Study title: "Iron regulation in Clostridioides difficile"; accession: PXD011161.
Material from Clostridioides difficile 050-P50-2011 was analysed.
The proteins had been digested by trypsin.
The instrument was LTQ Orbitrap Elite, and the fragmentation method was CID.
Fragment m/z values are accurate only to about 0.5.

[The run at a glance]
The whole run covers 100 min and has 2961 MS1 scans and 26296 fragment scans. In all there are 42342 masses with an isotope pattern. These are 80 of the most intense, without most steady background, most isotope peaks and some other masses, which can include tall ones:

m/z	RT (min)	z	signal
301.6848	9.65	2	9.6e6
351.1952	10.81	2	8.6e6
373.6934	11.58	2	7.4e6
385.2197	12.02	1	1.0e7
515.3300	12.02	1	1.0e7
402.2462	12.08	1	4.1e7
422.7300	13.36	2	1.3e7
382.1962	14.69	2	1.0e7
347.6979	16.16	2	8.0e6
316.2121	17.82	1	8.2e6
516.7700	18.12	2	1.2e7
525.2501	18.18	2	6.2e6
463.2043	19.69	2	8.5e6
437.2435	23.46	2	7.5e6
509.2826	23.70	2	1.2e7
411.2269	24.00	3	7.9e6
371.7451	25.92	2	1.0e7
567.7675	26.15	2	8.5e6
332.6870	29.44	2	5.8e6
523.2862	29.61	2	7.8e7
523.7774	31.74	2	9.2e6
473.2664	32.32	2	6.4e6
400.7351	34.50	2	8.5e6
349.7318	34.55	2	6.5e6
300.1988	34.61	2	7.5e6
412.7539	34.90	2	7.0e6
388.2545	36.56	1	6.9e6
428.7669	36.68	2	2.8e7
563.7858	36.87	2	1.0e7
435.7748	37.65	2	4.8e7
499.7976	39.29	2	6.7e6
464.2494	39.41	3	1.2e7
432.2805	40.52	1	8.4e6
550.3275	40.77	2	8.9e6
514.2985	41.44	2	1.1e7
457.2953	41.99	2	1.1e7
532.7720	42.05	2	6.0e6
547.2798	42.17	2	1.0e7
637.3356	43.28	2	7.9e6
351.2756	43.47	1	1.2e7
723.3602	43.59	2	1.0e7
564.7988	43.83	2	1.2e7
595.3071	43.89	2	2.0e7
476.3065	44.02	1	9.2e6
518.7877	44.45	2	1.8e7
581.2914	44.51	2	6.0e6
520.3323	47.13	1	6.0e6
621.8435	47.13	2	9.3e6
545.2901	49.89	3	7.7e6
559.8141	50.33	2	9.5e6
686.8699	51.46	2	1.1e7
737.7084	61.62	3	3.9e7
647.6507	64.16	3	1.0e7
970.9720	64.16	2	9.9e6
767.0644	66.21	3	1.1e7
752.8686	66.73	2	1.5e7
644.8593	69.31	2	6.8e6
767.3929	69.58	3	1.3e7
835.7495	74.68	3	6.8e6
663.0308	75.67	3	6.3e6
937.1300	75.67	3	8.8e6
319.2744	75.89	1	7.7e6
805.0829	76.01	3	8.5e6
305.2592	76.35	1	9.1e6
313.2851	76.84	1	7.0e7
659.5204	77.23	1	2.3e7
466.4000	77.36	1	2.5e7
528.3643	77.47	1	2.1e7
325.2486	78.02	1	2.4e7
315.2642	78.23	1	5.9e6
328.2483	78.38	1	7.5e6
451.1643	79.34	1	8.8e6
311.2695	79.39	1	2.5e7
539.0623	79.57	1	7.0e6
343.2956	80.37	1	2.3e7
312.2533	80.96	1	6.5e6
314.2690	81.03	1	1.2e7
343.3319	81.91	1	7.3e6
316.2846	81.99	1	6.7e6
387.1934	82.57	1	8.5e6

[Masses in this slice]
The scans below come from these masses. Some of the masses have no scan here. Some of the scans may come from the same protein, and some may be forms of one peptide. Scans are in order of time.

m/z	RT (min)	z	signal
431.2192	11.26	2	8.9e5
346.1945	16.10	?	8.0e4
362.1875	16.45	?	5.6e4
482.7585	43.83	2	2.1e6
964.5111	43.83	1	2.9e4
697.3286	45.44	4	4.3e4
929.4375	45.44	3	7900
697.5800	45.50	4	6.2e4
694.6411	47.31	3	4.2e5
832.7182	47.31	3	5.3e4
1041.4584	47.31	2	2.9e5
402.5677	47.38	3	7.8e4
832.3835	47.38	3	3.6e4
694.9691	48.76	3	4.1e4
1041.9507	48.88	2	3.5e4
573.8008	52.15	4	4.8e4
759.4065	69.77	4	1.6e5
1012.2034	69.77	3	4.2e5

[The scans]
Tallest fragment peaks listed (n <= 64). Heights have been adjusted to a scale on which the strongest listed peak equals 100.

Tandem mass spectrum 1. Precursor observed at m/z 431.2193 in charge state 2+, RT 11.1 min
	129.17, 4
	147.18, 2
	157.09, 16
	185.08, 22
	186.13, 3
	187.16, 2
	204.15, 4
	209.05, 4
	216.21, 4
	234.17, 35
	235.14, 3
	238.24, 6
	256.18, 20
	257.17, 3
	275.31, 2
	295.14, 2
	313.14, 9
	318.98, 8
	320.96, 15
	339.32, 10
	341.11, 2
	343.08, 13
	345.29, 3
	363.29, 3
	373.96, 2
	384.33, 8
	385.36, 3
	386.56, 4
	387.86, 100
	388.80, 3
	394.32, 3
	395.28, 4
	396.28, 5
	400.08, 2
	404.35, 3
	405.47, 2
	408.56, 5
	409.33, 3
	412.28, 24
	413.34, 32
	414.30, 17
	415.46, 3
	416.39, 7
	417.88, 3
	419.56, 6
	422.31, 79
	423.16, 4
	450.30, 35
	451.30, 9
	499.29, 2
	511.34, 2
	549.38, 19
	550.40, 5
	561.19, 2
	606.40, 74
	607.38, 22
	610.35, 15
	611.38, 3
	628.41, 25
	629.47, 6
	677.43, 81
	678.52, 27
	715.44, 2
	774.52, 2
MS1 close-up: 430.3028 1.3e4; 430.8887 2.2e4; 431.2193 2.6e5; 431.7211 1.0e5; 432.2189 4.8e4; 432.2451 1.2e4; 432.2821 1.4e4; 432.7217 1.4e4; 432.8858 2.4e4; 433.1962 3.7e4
Ranked matches:
#1 SPAGVSESK [99%]
Ions assigned: y_1-H2O = 129.17, y_1 = 147.18, a_2 = 157.09, b_2 = 185.08, y_2-H2O = 216.21, y_2 = 234.17, b_3-H2O = 238.24, b_3 = 256.18, b_4 = 313.14, y_7++ = 339.32, y_3-H2O = 345.29, y_3 = 363.29, a_5 = 384.33, y_8++ = 387.86, b_5-H2O = 394.32, b_5 = 412.28, p-H2O++ = 422.31, y_4 = 450.30, y_4 M+1 = 451.30, b_6 = 499.29, y_5 = 549.38, y_5 M+1 = 550.40, y_6 = 606.40, y_6 M+1 = 607.38, b_7-H2O = 610.35, b_7-H2O M+1 = 611.38, b_7 = 628.41, b_7 M+1 = 629.47, y_7 = 677.43, y_7 M+1 = 678.52, b_8 = 715.44

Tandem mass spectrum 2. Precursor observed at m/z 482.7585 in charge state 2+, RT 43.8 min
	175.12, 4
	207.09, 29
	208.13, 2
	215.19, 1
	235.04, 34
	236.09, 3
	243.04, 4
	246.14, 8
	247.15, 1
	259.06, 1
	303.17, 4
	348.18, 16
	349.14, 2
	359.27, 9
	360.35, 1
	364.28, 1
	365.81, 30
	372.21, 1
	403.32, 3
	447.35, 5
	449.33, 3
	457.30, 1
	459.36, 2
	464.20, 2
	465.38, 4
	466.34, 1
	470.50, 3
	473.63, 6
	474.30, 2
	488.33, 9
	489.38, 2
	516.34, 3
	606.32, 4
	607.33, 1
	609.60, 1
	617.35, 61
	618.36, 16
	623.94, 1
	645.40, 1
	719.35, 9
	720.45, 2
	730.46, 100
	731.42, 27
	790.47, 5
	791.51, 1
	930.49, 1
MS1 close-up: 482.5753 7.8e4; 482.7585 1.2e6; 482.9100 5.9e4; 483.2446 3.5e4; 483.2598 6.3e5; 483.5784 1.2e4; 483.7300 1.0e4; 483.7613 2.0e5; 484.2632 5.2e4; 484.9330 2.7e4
Ranked matches:
#1 AYIEELAR [99%]
Ions assigned: y_1 = 175.12, a_2 = 207.09, b_2 = 235.04, y_2 = 246.14, b_3 = 348.18, y_3 = 359.27, y_3 M+1 = 360.35, y_6++ = 365.81, y_7++ = 447.35, a_4 = 449.33, y_4 = 488.33, y_4 M+1 = 489.38, b_5 = 606.32, b_5 M+1 = 607.33, y_5 = 617.35, y_5 M+1 = 618.36, b_6 = 719.35, b_6 M+1 = 720.45, y_6 = 730.46, y_6 M+1 = 731.42, b_7 = 790.47, b_7 M+1 = 791.51

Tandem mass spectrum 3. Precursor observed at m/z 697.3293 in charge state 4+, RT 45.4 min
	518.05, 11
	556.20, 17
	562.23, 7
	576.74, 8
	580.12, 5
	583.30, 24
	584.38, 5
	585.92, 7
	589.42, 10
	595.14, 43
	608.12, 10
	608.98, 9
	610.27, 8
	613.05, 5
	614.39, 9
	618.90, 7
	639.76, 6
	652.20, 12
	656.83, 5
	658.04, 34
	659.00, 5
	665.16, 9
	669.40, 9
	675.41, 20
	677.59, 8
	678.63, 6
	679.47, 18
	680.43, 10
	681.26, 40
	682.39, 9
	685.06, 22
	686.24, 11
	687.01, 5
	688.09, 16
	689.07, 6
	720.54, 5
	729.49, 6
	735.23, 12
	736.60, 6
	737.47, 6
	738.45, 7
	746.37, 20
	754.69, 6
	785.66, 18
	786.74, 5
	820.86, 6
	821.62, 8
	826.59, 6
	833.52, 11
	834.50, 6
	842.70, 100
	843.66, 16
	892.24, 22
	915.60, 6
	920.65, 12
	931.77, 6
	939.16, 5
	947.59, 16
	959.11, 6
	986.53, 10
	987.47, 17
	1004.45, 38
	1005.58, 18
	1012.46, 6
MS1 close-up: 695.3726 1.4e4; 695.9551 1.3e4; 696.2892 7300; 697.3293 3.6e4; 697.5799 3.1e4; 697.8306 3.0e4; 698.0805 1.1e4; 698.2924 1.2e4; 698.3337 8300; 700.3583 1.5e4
Ranked matches:
#1 YKDAVKGEPYYPGTNVGNSYGYSEK [99%]
Ions assigned: y_5 = 583.30, y_5 M+1 = 584.38, b_16+++ = 595.14, b_11++ = 658.04, b_19+++ = 681.26, y_6 = 746.37, b_14++ = 785.66, y_7 or b_15-H2O++ = 833.52, b_15++ = 842.70, b_16++ = 892.24, b_17++ = 920.65, y_8 = 947.59, y_9-NH3 = 987.47, y_9 = 1004.45, y_9 M+1 = 1005.58

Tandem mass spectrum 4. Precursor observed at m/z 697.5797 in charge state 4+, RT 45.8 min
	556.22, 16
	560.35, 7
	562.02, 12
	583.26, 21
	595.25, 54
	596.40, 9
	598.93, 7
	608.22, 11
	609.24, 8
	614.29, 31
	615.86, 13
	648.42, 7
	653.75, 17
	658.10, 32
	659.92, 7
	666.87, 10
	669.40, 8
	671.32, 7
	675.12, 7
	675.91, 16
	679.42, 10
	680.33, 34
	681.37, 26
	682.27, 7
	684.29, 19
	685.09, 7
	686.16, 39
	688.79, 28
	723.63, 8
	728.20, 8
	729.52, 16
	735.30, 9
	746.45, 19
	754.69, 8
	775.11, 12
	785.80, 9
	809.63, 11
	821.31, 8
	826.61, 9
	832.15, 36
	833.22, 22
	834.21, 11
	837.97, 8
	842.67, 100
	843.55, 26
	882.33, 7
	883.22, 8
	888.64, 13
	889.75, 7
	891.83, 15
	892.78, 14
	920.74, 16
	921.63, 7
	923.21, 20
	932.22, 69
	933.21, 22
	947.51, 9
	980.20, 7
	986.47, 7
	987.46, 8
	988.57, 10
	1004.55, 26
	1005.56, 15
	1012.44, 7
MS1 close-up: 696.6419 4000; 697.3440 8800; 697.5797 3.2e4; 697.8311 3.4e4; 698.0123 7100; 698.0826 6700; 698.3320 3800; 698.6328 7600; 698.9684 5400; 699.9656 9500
Ranked matches:
#1 YKDAVKGEPYYPGTNVGNSYGYSEK isolated at M+1 [98%]
Ions assigned: b_5-NH3 = 560.35, y_5 = 583.26, b_16+++ = 595.25, b_17+++ = 614.29, b_11++ = 658.10, y_12++ = 659.92, b_13++ = 735.30, y_6 = 746.45, b_14++ = 785.80, b_15++ = 842.67, b_17++ = 920.74, y_8 = 947.51, y_9-H2O = 986.47, y_9-NH3 = 987.46, b_9 = 988.57, y_9 = 1004.55, y_9 M+1 = 1005.56

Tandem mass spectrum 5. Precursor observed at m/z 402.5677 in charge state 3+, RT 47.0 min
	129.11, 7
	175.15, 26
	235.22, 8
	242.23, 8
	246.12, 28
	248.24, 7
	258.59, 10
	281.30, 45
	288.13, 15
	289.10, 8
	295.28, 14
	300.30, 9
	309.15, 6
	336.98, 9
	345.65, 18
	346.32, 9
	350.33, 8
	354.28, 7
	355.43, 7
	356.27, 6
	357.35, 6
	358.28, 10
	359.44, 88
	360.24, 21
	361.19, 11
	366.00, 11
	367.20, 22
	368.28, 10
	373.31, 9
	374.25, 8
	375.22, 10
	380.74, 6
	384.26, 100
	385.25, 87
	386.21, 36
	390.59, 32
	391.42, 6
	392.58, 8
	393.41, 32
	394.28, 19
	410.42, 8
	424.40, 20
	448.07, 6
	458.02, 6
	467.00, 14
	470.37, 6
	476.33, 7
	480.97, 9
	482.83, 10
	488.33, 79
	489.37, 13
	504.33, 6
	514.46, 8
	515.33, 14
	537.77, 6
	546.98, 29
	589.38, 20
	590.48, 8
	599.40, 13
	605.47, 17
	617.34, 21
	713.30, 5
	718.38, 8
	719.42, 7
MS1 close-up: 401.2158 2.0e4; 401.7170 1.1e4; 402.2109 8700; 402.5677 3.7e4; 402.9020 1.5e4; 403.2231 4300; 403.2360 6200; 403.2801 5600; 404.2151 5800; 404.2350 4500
Against scan 2, the neutral mass is about 241.18 Da heavier. Recurring here: that scan's y_1, y_2, y_4, y_5 and y_6++. Shifted by that mass: scan 2's b_2 to 476.33 (b_4 here), b_3 to 589.38 (b_5 here).
Ranked matches:
#1 IKAYIEELAR [99%]
Ions assigned: y_1 = 175.15, b_2 = 242.23, y_2 = 246.12, b_5++ or b_3-H2O = 295.28, y_5++ = 309.15, y_3 or b_6++ = 359.44, y_6++ = 366.00, b_7++ = 424.40, y_4-H2O = 470.37, b_4 = 476.33, b_8++ = 480.97, y_8++ = 482.83, y_4 = 488.33, y_4 M+1 = 489.37, y_9++ = 546.98, b_5 = 589.38, b_5 M+1 = 590.48, y_5 = 617.34, b_6 = 718.38

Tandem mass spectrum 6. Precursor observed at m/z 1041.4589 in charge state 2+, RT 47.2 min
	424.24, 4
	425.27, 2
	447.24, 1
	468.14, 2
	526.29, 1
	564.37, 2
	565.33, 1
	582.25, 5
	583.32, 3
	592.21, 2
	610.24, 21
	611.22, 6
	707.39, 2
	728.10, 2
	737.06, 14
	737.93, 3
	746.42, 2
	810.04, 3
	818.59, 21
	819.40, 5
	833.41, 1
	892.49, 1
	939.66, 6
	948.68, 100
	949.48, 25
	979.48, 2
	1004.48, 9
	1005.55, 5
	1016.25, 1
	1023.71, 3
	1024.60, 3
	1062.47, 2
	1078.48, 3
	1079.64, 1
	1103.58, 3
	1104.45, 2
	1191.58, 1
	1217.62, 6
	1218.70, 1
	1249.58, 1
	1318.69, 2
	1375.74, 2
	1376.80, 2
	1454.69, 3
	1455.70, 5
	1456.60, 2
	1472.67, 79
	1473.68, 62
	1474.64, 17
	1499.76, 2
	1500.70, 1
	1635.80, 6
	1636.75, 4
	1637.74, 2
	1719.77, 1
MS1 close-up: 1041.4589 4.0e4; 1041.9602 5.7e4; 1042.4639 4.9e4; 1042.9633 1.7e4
Ranked matches:
#1 GEPYYPGTNVGNSYGYSEK [99%]
Ions assigned: b_4 = 447.24, y_4 = 526.29, a_5 = 582.25, y_5 = 583.32, b_5-H2O = 592.21, b_5 = 610.24, b_5 M+1 = 611.22, b_6 = 707.39, y_14++ = 737.06, y_15++ = 818.59, y_7 = 833.41, y_17-H2O++ = 939.66, y_17++ = 948.68, b_9 = 979.48, y_9 = 1004.48, y_9 M+1 = 1005.55, b_10 = 1078.48, b_10 M+1 = 1079.64, y_10 = 1103.58, y_10 M+1 = 1104.45, y_11 = 1217.62, y_11 M+1 = 1218.70, b_12 = 1249.58, y_13 = 1375.74, y_13 M+1 = 1376.80, y_14-H2O = 1454.69, y_14-NH3 = 1455.70, y_14-NH3 M+1 = 1456.60, y_14 = 1472.67, y_14 M+1 = 1473.68, b_14 = 1499.76, b_14 M+1 = 1500.70, y_15 = 1635.80, y_15 M+1 = 1636.75, b_16 = 1719.77

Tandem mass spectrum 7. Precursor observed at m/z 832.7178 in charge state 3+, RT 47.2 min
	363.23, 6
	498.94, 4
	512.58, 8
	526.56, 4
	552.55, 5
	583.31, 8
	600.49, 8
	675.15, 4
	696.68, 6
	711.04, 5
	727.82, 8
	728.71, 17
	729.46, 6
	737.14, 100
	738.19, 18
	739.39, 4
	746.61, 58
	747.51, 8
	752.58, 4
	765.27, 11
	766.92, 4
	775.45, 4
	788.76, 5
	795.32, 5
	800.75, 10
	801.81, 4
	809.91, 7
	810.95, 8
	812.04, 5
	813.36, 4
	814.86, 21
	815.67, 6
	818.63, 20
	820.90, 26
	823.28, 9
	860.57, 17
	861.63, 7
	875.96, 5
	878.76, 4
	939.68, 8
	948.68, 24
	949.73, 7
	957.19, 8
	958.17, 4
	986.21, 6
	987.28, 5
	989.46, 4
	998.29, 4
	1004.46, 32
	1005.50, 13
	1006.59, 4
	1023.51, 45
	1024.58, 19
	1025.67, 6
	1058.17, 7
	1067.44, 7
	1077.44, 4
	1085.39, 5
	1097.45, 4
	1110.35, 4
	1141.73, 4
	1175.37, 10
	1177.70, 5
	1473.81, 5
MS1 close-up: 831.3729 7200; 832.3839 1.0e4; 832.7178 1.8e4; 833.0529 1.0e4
Ranked matches:
#1 DAVKGEPYYPGTNVGNSYGYSEK isolated at M+1 [80%]
#2 DAVKGEPYYPGTN[+0.9840]VGNSYGYSEK [15%]
Ions assigned for the leading candidate: y_3 = 363.23, b_9++ = 512.58, y_5 = 583.31, b_6 or y_11-H2O++ = 600.49, y_14-H2O++ = 727.82, y_6-NH3 = 729.46, y_14++ = 737.14, b_14++ or y_6 = 746.61, y_15++ = 818.63, b_8 = 860.57, b_8 M+1 = 861.63, y_17-H2O++ = 939.68, y_17++ = 948.68, b_18++ = 957.19, y_9 = 1004.46, b_9 = 1023.51, b_9 M+1 = 1024.58, b_22++ = 1175.37, b_11 = 1177.70, b_14-H2O = 1473.81

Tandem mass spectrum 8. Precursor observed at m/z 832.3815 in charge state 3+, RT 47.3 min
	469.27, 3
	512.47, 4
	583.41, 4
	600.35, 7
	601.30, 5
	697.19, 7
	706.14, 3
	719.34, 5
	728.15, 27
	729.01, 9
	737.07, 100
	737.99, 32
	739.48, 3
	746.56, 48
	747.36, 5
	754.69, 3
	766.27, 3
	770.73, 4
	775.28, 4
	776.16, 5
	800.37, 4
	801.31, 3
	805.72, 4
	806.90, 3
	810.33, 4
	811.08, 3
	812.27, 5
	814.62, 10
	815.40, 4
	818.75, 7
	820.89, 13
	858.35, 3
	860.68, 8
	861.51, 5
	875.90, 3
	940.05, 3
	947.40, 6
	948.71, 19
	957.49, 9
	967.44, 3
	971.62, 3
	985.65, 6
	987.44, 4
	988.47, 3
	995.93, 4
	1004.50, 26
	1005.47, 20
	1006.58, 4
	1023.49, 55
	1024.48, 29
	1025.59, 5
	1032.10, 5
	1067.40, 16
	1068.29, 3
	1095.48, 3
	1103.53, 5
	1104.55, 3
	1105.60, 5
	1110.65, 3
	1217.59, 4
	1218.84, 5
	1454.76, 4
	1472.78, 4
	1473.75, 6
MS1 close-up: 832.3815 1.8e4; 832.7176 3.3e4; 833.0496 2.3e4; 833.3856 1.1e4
Compared with scan 3, the neutral mass is about 291.17 Da lighter. Recurring here: scan 3's y_8 and y_9. Shifted by that mass, divided by the ion's charge: scan 3's b_16++ to 746.56 (b_14++ here).
Ranked matches:
#1 DAVKGEPYYPGTNVGNSYGYSEK [99%]
Ions assigned: b_6 = 600.35, y_14-H2O++ = 728.15, y_14++ = 737.07, b_14++ = 746.56, y_8 = 947.40, y_17++ = 948.71, b_19++ = 985.65, y_9-NH3 = 987.44, y_9 = 1004.50, b_9 = 1023.49, b_9 M+1 = 1024.48, b_20++ = 1067.40, y_20++ = 1105.60, b_21++ = 1110.65, y_11 = 1217.59, y_14 = 1472.78, b_14-H2O = 1473.75

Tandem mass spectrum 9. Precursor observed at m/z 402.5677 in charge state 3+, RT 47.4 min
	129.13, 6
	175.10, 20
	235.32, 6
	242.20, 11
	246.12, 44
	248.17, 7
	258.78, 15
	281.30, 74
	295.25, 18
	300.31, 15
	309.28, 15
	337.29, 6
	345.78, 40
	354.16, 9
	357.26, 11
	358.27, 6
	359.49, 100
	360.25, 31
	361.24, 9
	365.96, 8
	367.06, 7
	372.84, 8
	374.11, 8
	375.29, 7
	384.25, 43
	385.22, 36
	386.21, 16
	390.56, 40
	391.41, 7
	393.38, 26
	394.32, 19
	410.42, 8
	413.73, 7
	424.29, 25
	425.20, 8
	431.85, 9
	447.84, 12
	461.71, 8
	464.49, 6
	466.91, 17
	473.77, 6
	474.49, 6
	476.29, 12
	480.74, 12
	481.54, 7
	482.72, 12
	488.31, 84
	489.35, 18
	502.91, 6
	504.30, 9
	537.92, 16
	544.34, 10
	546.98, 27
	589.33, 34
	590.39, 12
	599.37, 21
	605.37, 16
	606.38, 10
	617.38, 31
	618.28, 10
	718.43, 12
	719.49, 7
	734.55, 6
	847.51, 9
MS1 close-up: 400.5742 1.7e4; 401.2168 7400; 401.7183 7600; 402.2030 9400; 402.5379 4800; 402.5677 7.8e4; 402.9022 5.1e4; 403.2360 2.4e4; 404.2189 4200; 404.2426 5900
Same precursor as scan 5 and at about the same time. Shared peaks include that scan's y_1, y_2, y_4, y_5, y_5++, y_6++, y_8++ and y_9++.
Ranked matches:
#1 IKAYIEELAR [99%]
Ions assigned: y_1 = 175.10, b_2 = 242.20, y_2 = 246.12, b_3-H2O or b_5++ = 295.25, y_5-H2O++ = 300.31, y_5++ = 309.28, y_6++ = 365.96, b_7++ = 424.29, y_8-H2O++ = 473.77, b_4 = 476.29, b_8++ = 480.74, y_8++ = 482.72, y_4 = 488.31, y_4 M+1 = 489.35, y_9-H2O++ = 537.92, y_9++ = 546.98, b_5 = 589.33, b_5 M+1 = 590.39, y_5 = 617.38, y_5 M+1 = 618.28, b_6 = 718.43, b_6 M+1 = 719.49, b_7 = 847.51

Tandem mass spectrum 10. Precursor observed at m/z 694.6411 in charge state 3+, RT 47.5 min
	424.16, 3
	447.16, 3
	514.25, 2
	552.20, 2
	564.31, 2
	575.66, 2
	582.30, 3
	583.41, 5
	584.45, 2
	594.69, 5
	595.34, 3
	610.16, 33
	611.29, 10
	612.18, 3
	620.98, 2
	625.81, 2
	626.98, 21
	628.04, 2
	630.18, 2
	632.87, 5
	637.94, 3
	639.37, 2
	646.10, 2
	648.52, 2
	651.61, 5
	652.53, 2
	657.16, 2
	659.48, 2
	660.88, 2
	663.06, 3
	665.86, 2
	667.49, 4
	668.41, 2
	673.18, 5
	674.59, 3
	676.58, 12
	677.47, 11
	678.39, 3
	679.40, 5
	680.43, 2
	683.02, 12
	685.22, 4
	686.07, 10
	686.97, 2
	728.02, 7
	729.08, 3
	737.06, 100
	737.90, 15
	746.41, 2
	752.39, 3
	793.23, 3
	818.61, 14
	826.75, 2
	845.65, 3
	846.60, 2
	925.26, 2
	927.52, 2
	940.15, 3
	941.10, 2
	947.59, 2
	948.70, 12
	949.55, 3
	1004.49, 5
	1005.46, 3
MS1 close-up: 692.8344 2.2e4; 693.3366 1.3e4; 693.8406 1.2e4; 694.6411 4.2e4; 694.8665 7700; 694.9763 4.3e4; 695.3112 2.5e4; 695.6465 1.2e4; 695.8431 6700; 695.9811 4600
Same neutral mass as scan 6, in a different charge state and at about the same time. Recurring here: scan 6's b_4, b_5, y_5, y_9, y_14++, y_15++ and y_17++.
Ranked matches:
#1 GEPYYPGTNVGNSYGYSEK [99%]
Ions assigned: b_4 = 447.16, y_5 = 583.41, y_5 M+1 = 584.45, b_5 = 610.16, b_5 M+1 = 611.29, y_14++ = 737.06, y_15++ = 818.61, y_8 = 947.59, y_17++ = 948.70, y_9 = 1004.49, y_9 M+1 = 1005.46

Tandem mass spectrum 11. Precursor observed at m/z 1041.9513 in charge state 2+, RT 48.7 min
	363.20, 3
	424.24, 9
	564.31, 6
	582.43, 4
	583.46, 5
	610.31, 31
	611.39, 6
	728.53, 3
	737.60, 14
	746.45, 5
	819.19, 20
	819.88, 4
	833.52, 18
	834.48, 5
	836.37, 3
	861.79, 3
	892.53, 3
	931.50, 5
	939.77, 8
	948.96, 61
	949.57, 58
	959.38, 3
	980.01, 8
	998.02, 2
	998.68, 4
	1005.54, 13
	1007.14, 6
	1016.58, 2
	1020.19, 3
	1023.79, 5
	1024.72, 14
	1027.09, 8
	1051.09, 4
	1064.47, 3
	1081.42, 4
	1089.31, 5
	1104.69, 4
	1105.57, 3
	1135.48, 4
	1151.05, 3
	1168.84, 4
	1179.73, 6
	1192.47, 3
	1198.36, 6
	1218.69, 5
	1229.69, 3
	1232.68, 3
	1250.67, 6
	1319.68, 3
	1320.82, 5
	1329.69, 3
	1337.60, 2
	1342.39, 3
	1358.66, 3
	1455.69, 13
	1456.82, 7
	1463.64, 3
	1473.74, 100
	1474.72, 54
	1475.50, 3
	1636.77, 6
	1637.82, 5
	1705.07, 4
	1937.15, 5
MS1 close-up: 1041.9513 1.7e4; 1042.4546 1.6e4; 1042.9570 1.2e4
Relative to scan 6, the neutral mass is about 0.98 Da heavier. Recurring here: that scan's b_5, y_5, y_7 and y_17++.
Ranked matches:
#1 GEPYYPGTNVGN[+0.9840]SYGYSEK [98%]
Ions assigned: y_3 = 363.20, a_5 = 582.43, y_5 = 583.46, b_5 = 610.31, b_5 M+1 = 611.39, y_14++ = 737.60, y_15++ = 819.19, y_7 = 833.52, y_7 M+1 = 834.48, y_8-NH3 = 931.50, y_17++ = 948.96, y_9 = 1005.54, y_10 = 1104.69, y_10 M+1 = 1105.57, b_11 = 1135.48, y_11 = 1218.69, b_12-H2O = 1232.68, b_12 = 1250.67, b_13 = 1337.60, y_13-H2O = 1358.66, y_14-H2O = 1455.69, y_14-H2O M+1 = 1456.82, y_14 = 1473.74, y_14 M+1 = 1474.72, y_15 = 1636.77, y_15 M+1 = 1637.82

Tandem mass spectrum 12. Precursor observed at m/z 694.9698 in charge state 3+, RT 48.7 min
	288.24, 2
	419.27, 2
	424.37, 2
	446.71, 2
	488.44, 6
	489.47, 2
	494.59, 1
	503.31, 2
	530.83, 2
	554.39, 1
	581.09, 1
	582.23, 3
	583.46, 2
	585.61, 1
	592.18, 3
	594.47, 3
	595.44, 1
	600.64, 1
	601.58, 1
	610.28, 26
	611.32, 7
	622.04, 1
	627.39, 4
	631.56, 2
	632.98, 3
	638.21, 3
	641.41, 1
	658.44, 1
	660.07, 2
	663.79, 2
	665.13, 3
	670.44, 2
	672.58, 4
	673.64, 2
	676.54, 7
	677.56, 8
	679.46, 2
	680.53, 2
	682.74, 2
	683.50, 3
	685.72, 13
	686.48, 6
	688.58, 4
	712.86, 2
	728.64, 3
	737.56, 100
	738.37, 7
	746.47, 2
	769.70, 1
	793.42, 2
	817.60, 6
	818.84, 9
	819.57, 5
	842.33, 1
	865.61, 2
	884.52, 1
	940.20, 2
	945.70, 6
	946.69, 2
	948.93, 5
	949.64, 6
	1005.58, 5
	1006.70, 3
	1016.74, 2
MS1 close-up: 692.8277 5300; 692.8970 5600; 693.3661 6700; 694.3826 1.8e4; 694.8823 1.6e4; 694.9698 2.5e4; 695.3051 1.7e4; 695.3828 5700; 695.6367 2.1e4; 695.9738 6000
Same neutral mass as scan 11, at another charge and at about the same time. Recurring here: scan 11's b_5, y_14++, y_15++ and y_17++.
Ranked matches:
#1 GEPYYPGTNVGN[+0.9840]SYGYSEK [90%]
#2 GEPYYPGTN[+0.9840]VGNSYGYSEK [5%]
Ions assigned for the leading candidate: b_5-H2O = 592.18, b_5 = 610.28, b_5 M+1 = 611.32, y_14++ = 737.56, y_15++ = 818.84, y_17++ = 948.93

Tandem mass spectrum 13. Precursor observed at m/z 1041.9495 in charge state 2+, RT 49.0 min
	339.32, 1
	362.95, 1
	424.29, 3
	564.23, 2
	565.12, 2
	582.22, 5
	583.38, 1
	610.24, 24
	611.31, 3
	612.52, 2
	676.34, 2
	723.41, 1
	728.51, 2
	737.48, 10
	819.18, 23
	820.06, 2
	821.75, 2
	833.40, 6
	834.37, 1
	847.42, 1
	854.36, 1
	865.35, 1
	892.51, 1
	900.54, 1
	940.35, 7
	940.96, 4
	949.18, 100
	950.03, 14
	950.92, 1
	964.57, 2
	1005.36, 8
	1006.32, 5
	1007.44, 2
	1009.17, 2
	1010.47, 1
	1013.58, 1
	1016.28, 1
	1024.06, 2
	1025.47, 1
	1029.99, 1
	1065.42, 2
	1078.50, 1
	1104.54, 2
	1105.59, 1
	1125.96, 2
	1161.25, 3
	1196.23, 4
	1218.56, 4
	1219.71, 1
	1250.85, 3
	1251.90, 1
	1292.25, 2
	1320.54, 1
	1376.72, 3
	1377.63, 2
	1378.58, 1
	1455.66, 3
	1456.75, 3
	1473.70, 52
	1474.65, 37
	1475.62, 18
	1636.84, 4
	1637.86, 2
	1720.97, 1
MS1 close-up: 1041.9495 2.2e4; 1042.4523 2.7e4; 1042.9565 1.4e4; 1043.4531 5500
Same neutral mass as scan 12, at another charge and at about the same time. The peaks in common include scan 12's b_5, y_14++, y_15++ and y_17++.
Ranked matches:
#1 GEPYYPGTNVGN[+0.9840]SYGYSEK [95%]
Ions assigned: a_5 = 582.22, b_5 = 610.24, b_5 M+1 = 611.31, y_14++ = 737.48, y_15++ = 819.18, y_7 = 833.40, y_7 M+1 = 834.37, y_17++ = 949.18, y_9 = 1005.36, y_9 M+1 = 1006.32, y_10 = 1104.54, y_10 M+1 = 1105.59, y_11 = 1218.56, y_11 M+1 = 1219.71, y_13 = 1376.72, y_13 M+1 = 1377.63, y_14-H2O = 1455.66, y_14-NH3 = 1456.75, y_14 = 1473.70, y_14 M+1 = 1474.65, y_15 = 1636.84, y_15 M+1 = 1637.86

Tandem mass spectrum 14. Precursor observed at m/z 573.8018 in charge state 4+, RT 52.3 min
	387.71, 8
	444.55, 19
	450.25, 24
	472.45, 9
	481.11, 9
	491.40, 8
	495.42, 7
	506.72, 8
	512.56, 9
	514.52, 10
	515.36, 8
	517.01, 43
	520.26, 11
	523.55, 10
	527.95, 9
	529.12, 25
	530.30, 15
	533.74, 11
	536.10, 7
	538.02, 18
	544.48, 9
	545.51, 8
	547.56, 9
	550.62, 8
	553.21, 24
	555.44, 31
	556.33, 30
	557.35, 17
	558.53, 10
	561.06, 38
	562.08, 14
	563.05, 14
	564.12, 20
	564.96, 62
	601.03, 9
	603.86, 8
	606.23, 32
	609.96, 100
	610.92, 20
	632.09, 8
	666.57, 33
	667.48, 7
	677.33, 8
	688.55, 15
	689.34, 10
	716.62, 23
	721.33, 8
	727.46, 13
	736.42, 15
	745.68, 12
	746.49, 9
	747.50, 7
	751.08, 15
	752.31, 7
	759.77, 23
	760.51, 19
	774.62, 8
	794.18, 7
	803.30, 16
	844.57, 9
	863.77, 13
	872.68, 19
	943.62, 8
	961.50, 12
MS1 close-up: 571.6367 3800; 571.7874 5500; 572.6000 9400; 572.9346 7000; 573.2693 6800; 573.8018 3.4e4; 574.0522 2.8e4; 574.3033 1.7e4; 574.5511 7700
Compared with scan 1, the neutral mass is about 1430.75 Da heavier. Shared peaks include scan 1's y_4, y_6 and y_7.
Ranked matches:
#1 IPHLNLN[+0.9840]GTINDKSPAGVSESK [75%]
#2 IPHLN[+0.9840]LNGTINDKSPAGVSESK [10%]
Ions assigned for the leading candidate: y_4 = 450.25, y_10++ = 495.42, b_10++ = 538.02, y_6 = 606.23, y_12++ = 609.96, y_13++ = 666.57, y_7 = 677.33, y_15++ = 745.68, b_7 or y_16++ = 803.30, b_17++ = 872.68, b_9-H2O = 943.62, b_9 = 961.50

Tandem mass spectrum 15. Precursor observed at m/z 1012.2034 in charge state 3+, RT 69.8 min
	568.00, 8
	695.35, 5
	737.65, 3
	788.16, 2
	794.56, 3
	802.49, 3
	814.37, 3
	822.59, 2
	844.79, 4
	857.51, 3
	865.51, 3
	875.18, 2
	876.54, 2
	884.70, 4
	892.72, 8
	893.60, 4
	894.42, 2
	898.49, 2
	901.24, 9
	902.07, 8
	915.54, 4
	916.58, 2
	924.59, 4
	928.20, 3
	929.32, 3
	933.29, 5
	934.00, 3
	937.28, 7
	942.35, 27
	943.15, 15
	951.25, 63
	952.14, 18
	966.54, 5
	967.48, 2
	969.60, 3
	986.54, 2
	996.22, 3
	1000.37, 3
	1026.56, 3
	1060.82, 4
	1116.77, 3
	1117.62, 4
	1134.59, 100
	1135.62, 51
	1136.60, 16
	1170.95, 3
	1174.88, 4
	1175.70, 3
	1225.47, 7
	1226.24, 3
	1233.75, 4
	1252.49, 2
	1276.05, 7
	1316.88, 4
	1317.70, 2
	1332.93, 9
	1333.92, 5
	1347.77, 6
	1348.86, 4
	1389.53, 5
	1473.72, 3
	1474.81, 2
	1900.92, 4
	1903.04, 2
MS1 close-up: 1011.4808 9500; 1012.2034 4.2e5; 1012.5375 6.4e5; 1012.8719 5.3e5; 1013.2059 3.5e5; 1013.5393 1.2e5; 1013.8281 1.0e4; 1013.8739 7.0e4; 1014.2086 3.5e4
Ranked matches:
#1 TGVLNTTDIESDKVTLNVPATAVYQGISK [99%]
Ions assigned: y_6 = 695.35, b_15++ = 788.16, y_7 = 794.56, b_8 = 802.49, y_8 = 865.51, b_9-NH3 = 898.49, b_17++ = 901.24, b_9 = 915.54, b_9 M+1 = 916.58, b_18-H2O++ or b_18-NH3++ = 942.35, b_18++ = 951.25, y_9 = 966.54, y_9 M+1 = 967.48, y_19++ = 996.22, y_20++ = 1060.82, y_11 = 1134.59, y_11 M+1 = 1135.62, y_22++ = 1174.88, y_12 = 1233.75, y_25++ = 1332.93, y_13 = 1347.77, y_13 M+1 = 1348.86, b_14 = 1473.72, b_14 M+1 = 1474.81, b_18 = 1900.92

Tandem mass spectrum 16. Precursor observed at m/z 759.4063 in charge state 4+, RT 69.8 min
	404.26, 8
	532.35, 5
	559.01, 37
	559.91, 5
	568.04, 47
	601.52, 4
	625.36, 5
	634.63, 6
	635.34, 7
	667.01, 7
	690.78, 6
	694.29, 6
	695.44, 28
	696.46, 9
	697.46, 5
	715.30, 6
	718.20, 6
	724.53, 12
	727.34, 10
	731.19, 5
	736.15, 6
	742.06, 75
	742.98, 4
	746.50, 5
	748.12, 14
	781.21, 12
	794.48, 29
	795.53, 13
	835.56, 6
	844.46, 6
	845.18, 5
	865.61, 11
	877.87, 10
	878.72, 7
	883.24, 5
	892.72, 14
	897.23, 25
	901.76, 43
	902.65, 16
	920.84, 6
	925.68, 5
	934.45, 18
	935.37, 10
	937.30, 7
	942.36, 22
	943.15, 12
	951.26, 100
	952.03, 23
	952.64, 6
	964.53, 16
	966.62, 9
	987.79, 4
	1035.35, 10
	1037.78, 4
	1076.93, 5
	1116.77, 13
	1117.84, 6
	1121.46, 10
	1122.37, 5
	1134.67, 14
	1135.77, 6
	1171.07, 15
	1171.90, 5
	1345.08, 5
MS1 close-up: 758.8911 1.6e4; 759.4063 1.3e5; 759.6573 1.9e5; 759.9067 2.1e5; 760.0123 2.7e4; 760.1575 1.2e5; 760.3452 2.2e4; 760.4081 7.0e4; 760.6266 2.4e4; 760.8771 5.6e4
The same neutral mass as scan 15, at another charge and at about the same time. Recurring here: scan 15's b_18++, y_6, y_7, y_8, y_9 and y_11.
Ranked matches:
#1 TGVLNTTDIESDKVTLNVPATAVYQGISK [99%]
Ions assigned: y_4 = 404.26, y_5 = 532.35, y_11++ = 568.04, y_6 = 695.44, y_6 M+1 = 696.46, y_14++ = 731.19, y_7 = 794.48, y_7 M+1 = 795.53, b_16++ = 844.46, y_8 = 865.61, b_17-H2O++ = 892.72, b_17++ = 901.76, b_18++ = 951.26, y_18++ = 952.64, y_9 = 966.62, b_20++ = 1035.35, y_10 = 1037.78, y_11-H2O or y_21++ = 1116.77, b_22++ = 1121.46, y_11 = 1134.67, y_11 M+1 = 1135.77, b_23++ = 1171.07

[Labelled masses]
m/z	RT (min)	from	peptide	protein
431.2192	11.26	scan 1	SPAGVSESK	Calcium-binding adhesion protein (Q183N3)
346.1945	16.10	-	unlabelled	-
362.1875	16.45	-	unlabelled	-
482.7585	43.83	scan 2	AYIEELAR	Calcium-binding adhesion protein (Q183N3)
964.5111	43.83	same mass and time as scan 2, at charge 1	AYIEELAR	Calcium-binding adhesion protein (Q183N3)
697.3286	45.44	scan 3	YKDAVKGEPYYPGTNVGNSYGYSEK	Calcium-binding adhesion protein (Q183N3)
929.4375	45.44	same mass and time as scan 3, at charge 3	YKDAVKGEPYYPGTNVGNSYGYSEK	Calcium-binding adhesion protein (Q183N3)
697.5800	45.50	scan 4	YKDAVKGEPYYPGTNVGNSYGYSEK isolated at M+1	Calcium-binding adhesion protein (Q183N3)
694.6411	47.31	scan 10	GEPYYPGTNVGNSYGYSEK	Calcium-binding adhesion protein (Q183N3)
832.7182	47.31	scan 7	DAVKGEPYYPGTNVGNSYGYSEK isolated at M+1 (uncertain)	Calcium-binding adhesion protein (Q183N3)
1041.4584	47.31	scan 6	GEPYYPGTNVGNSYGYSEK	Calcium-binding adhesion protein (Q183N3)
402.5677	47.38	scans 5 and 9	IKAYIEELAR	Calcium-binding adhesion protein (Q183N3)
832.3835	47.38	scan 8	DAVKGEPYYPGTNVGNSYGYSEK	Calcium-binding adhesion protein (Q183N3)
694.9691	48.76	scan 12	GEPYYPGTNVGN[+0.9840]SYGYSEK (site uncertain)	Calcium-binding adhesion protein (Q183N3)
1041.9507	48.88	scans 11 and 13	GEPYYPGTNVGN[+0.9840]SYGYSEK	Calcium-binding adhesion protein (Q183N3)
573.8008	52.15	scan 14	IPHLNLN[+0.9840]GTINDKSPAGVSESK (site uncertain)	Calcium-binding adhesion protein (Q183N3)
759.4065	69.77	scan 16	TGVLNTTDIESDKVTLNVPATAVYQGISK	Calcium-binding adhesion protein (Q183N3)
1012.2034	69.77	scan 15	TGVLNTTDIESDKVTLNVPATAVYQGISK	Calcium-binding adhesion protein (Q183N3)

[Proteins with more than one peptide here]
- Scans 1, 2, 3, 4, 5, 6, 7, 8, 9, 10, 11, 12, 13, 14, 15 and 16: 8 peptides of Calcium-binding adhesion protein (CD630_27970, Q183N3). These scans cover residues 1093-1114 and 1117-1180 of its 1987 residues.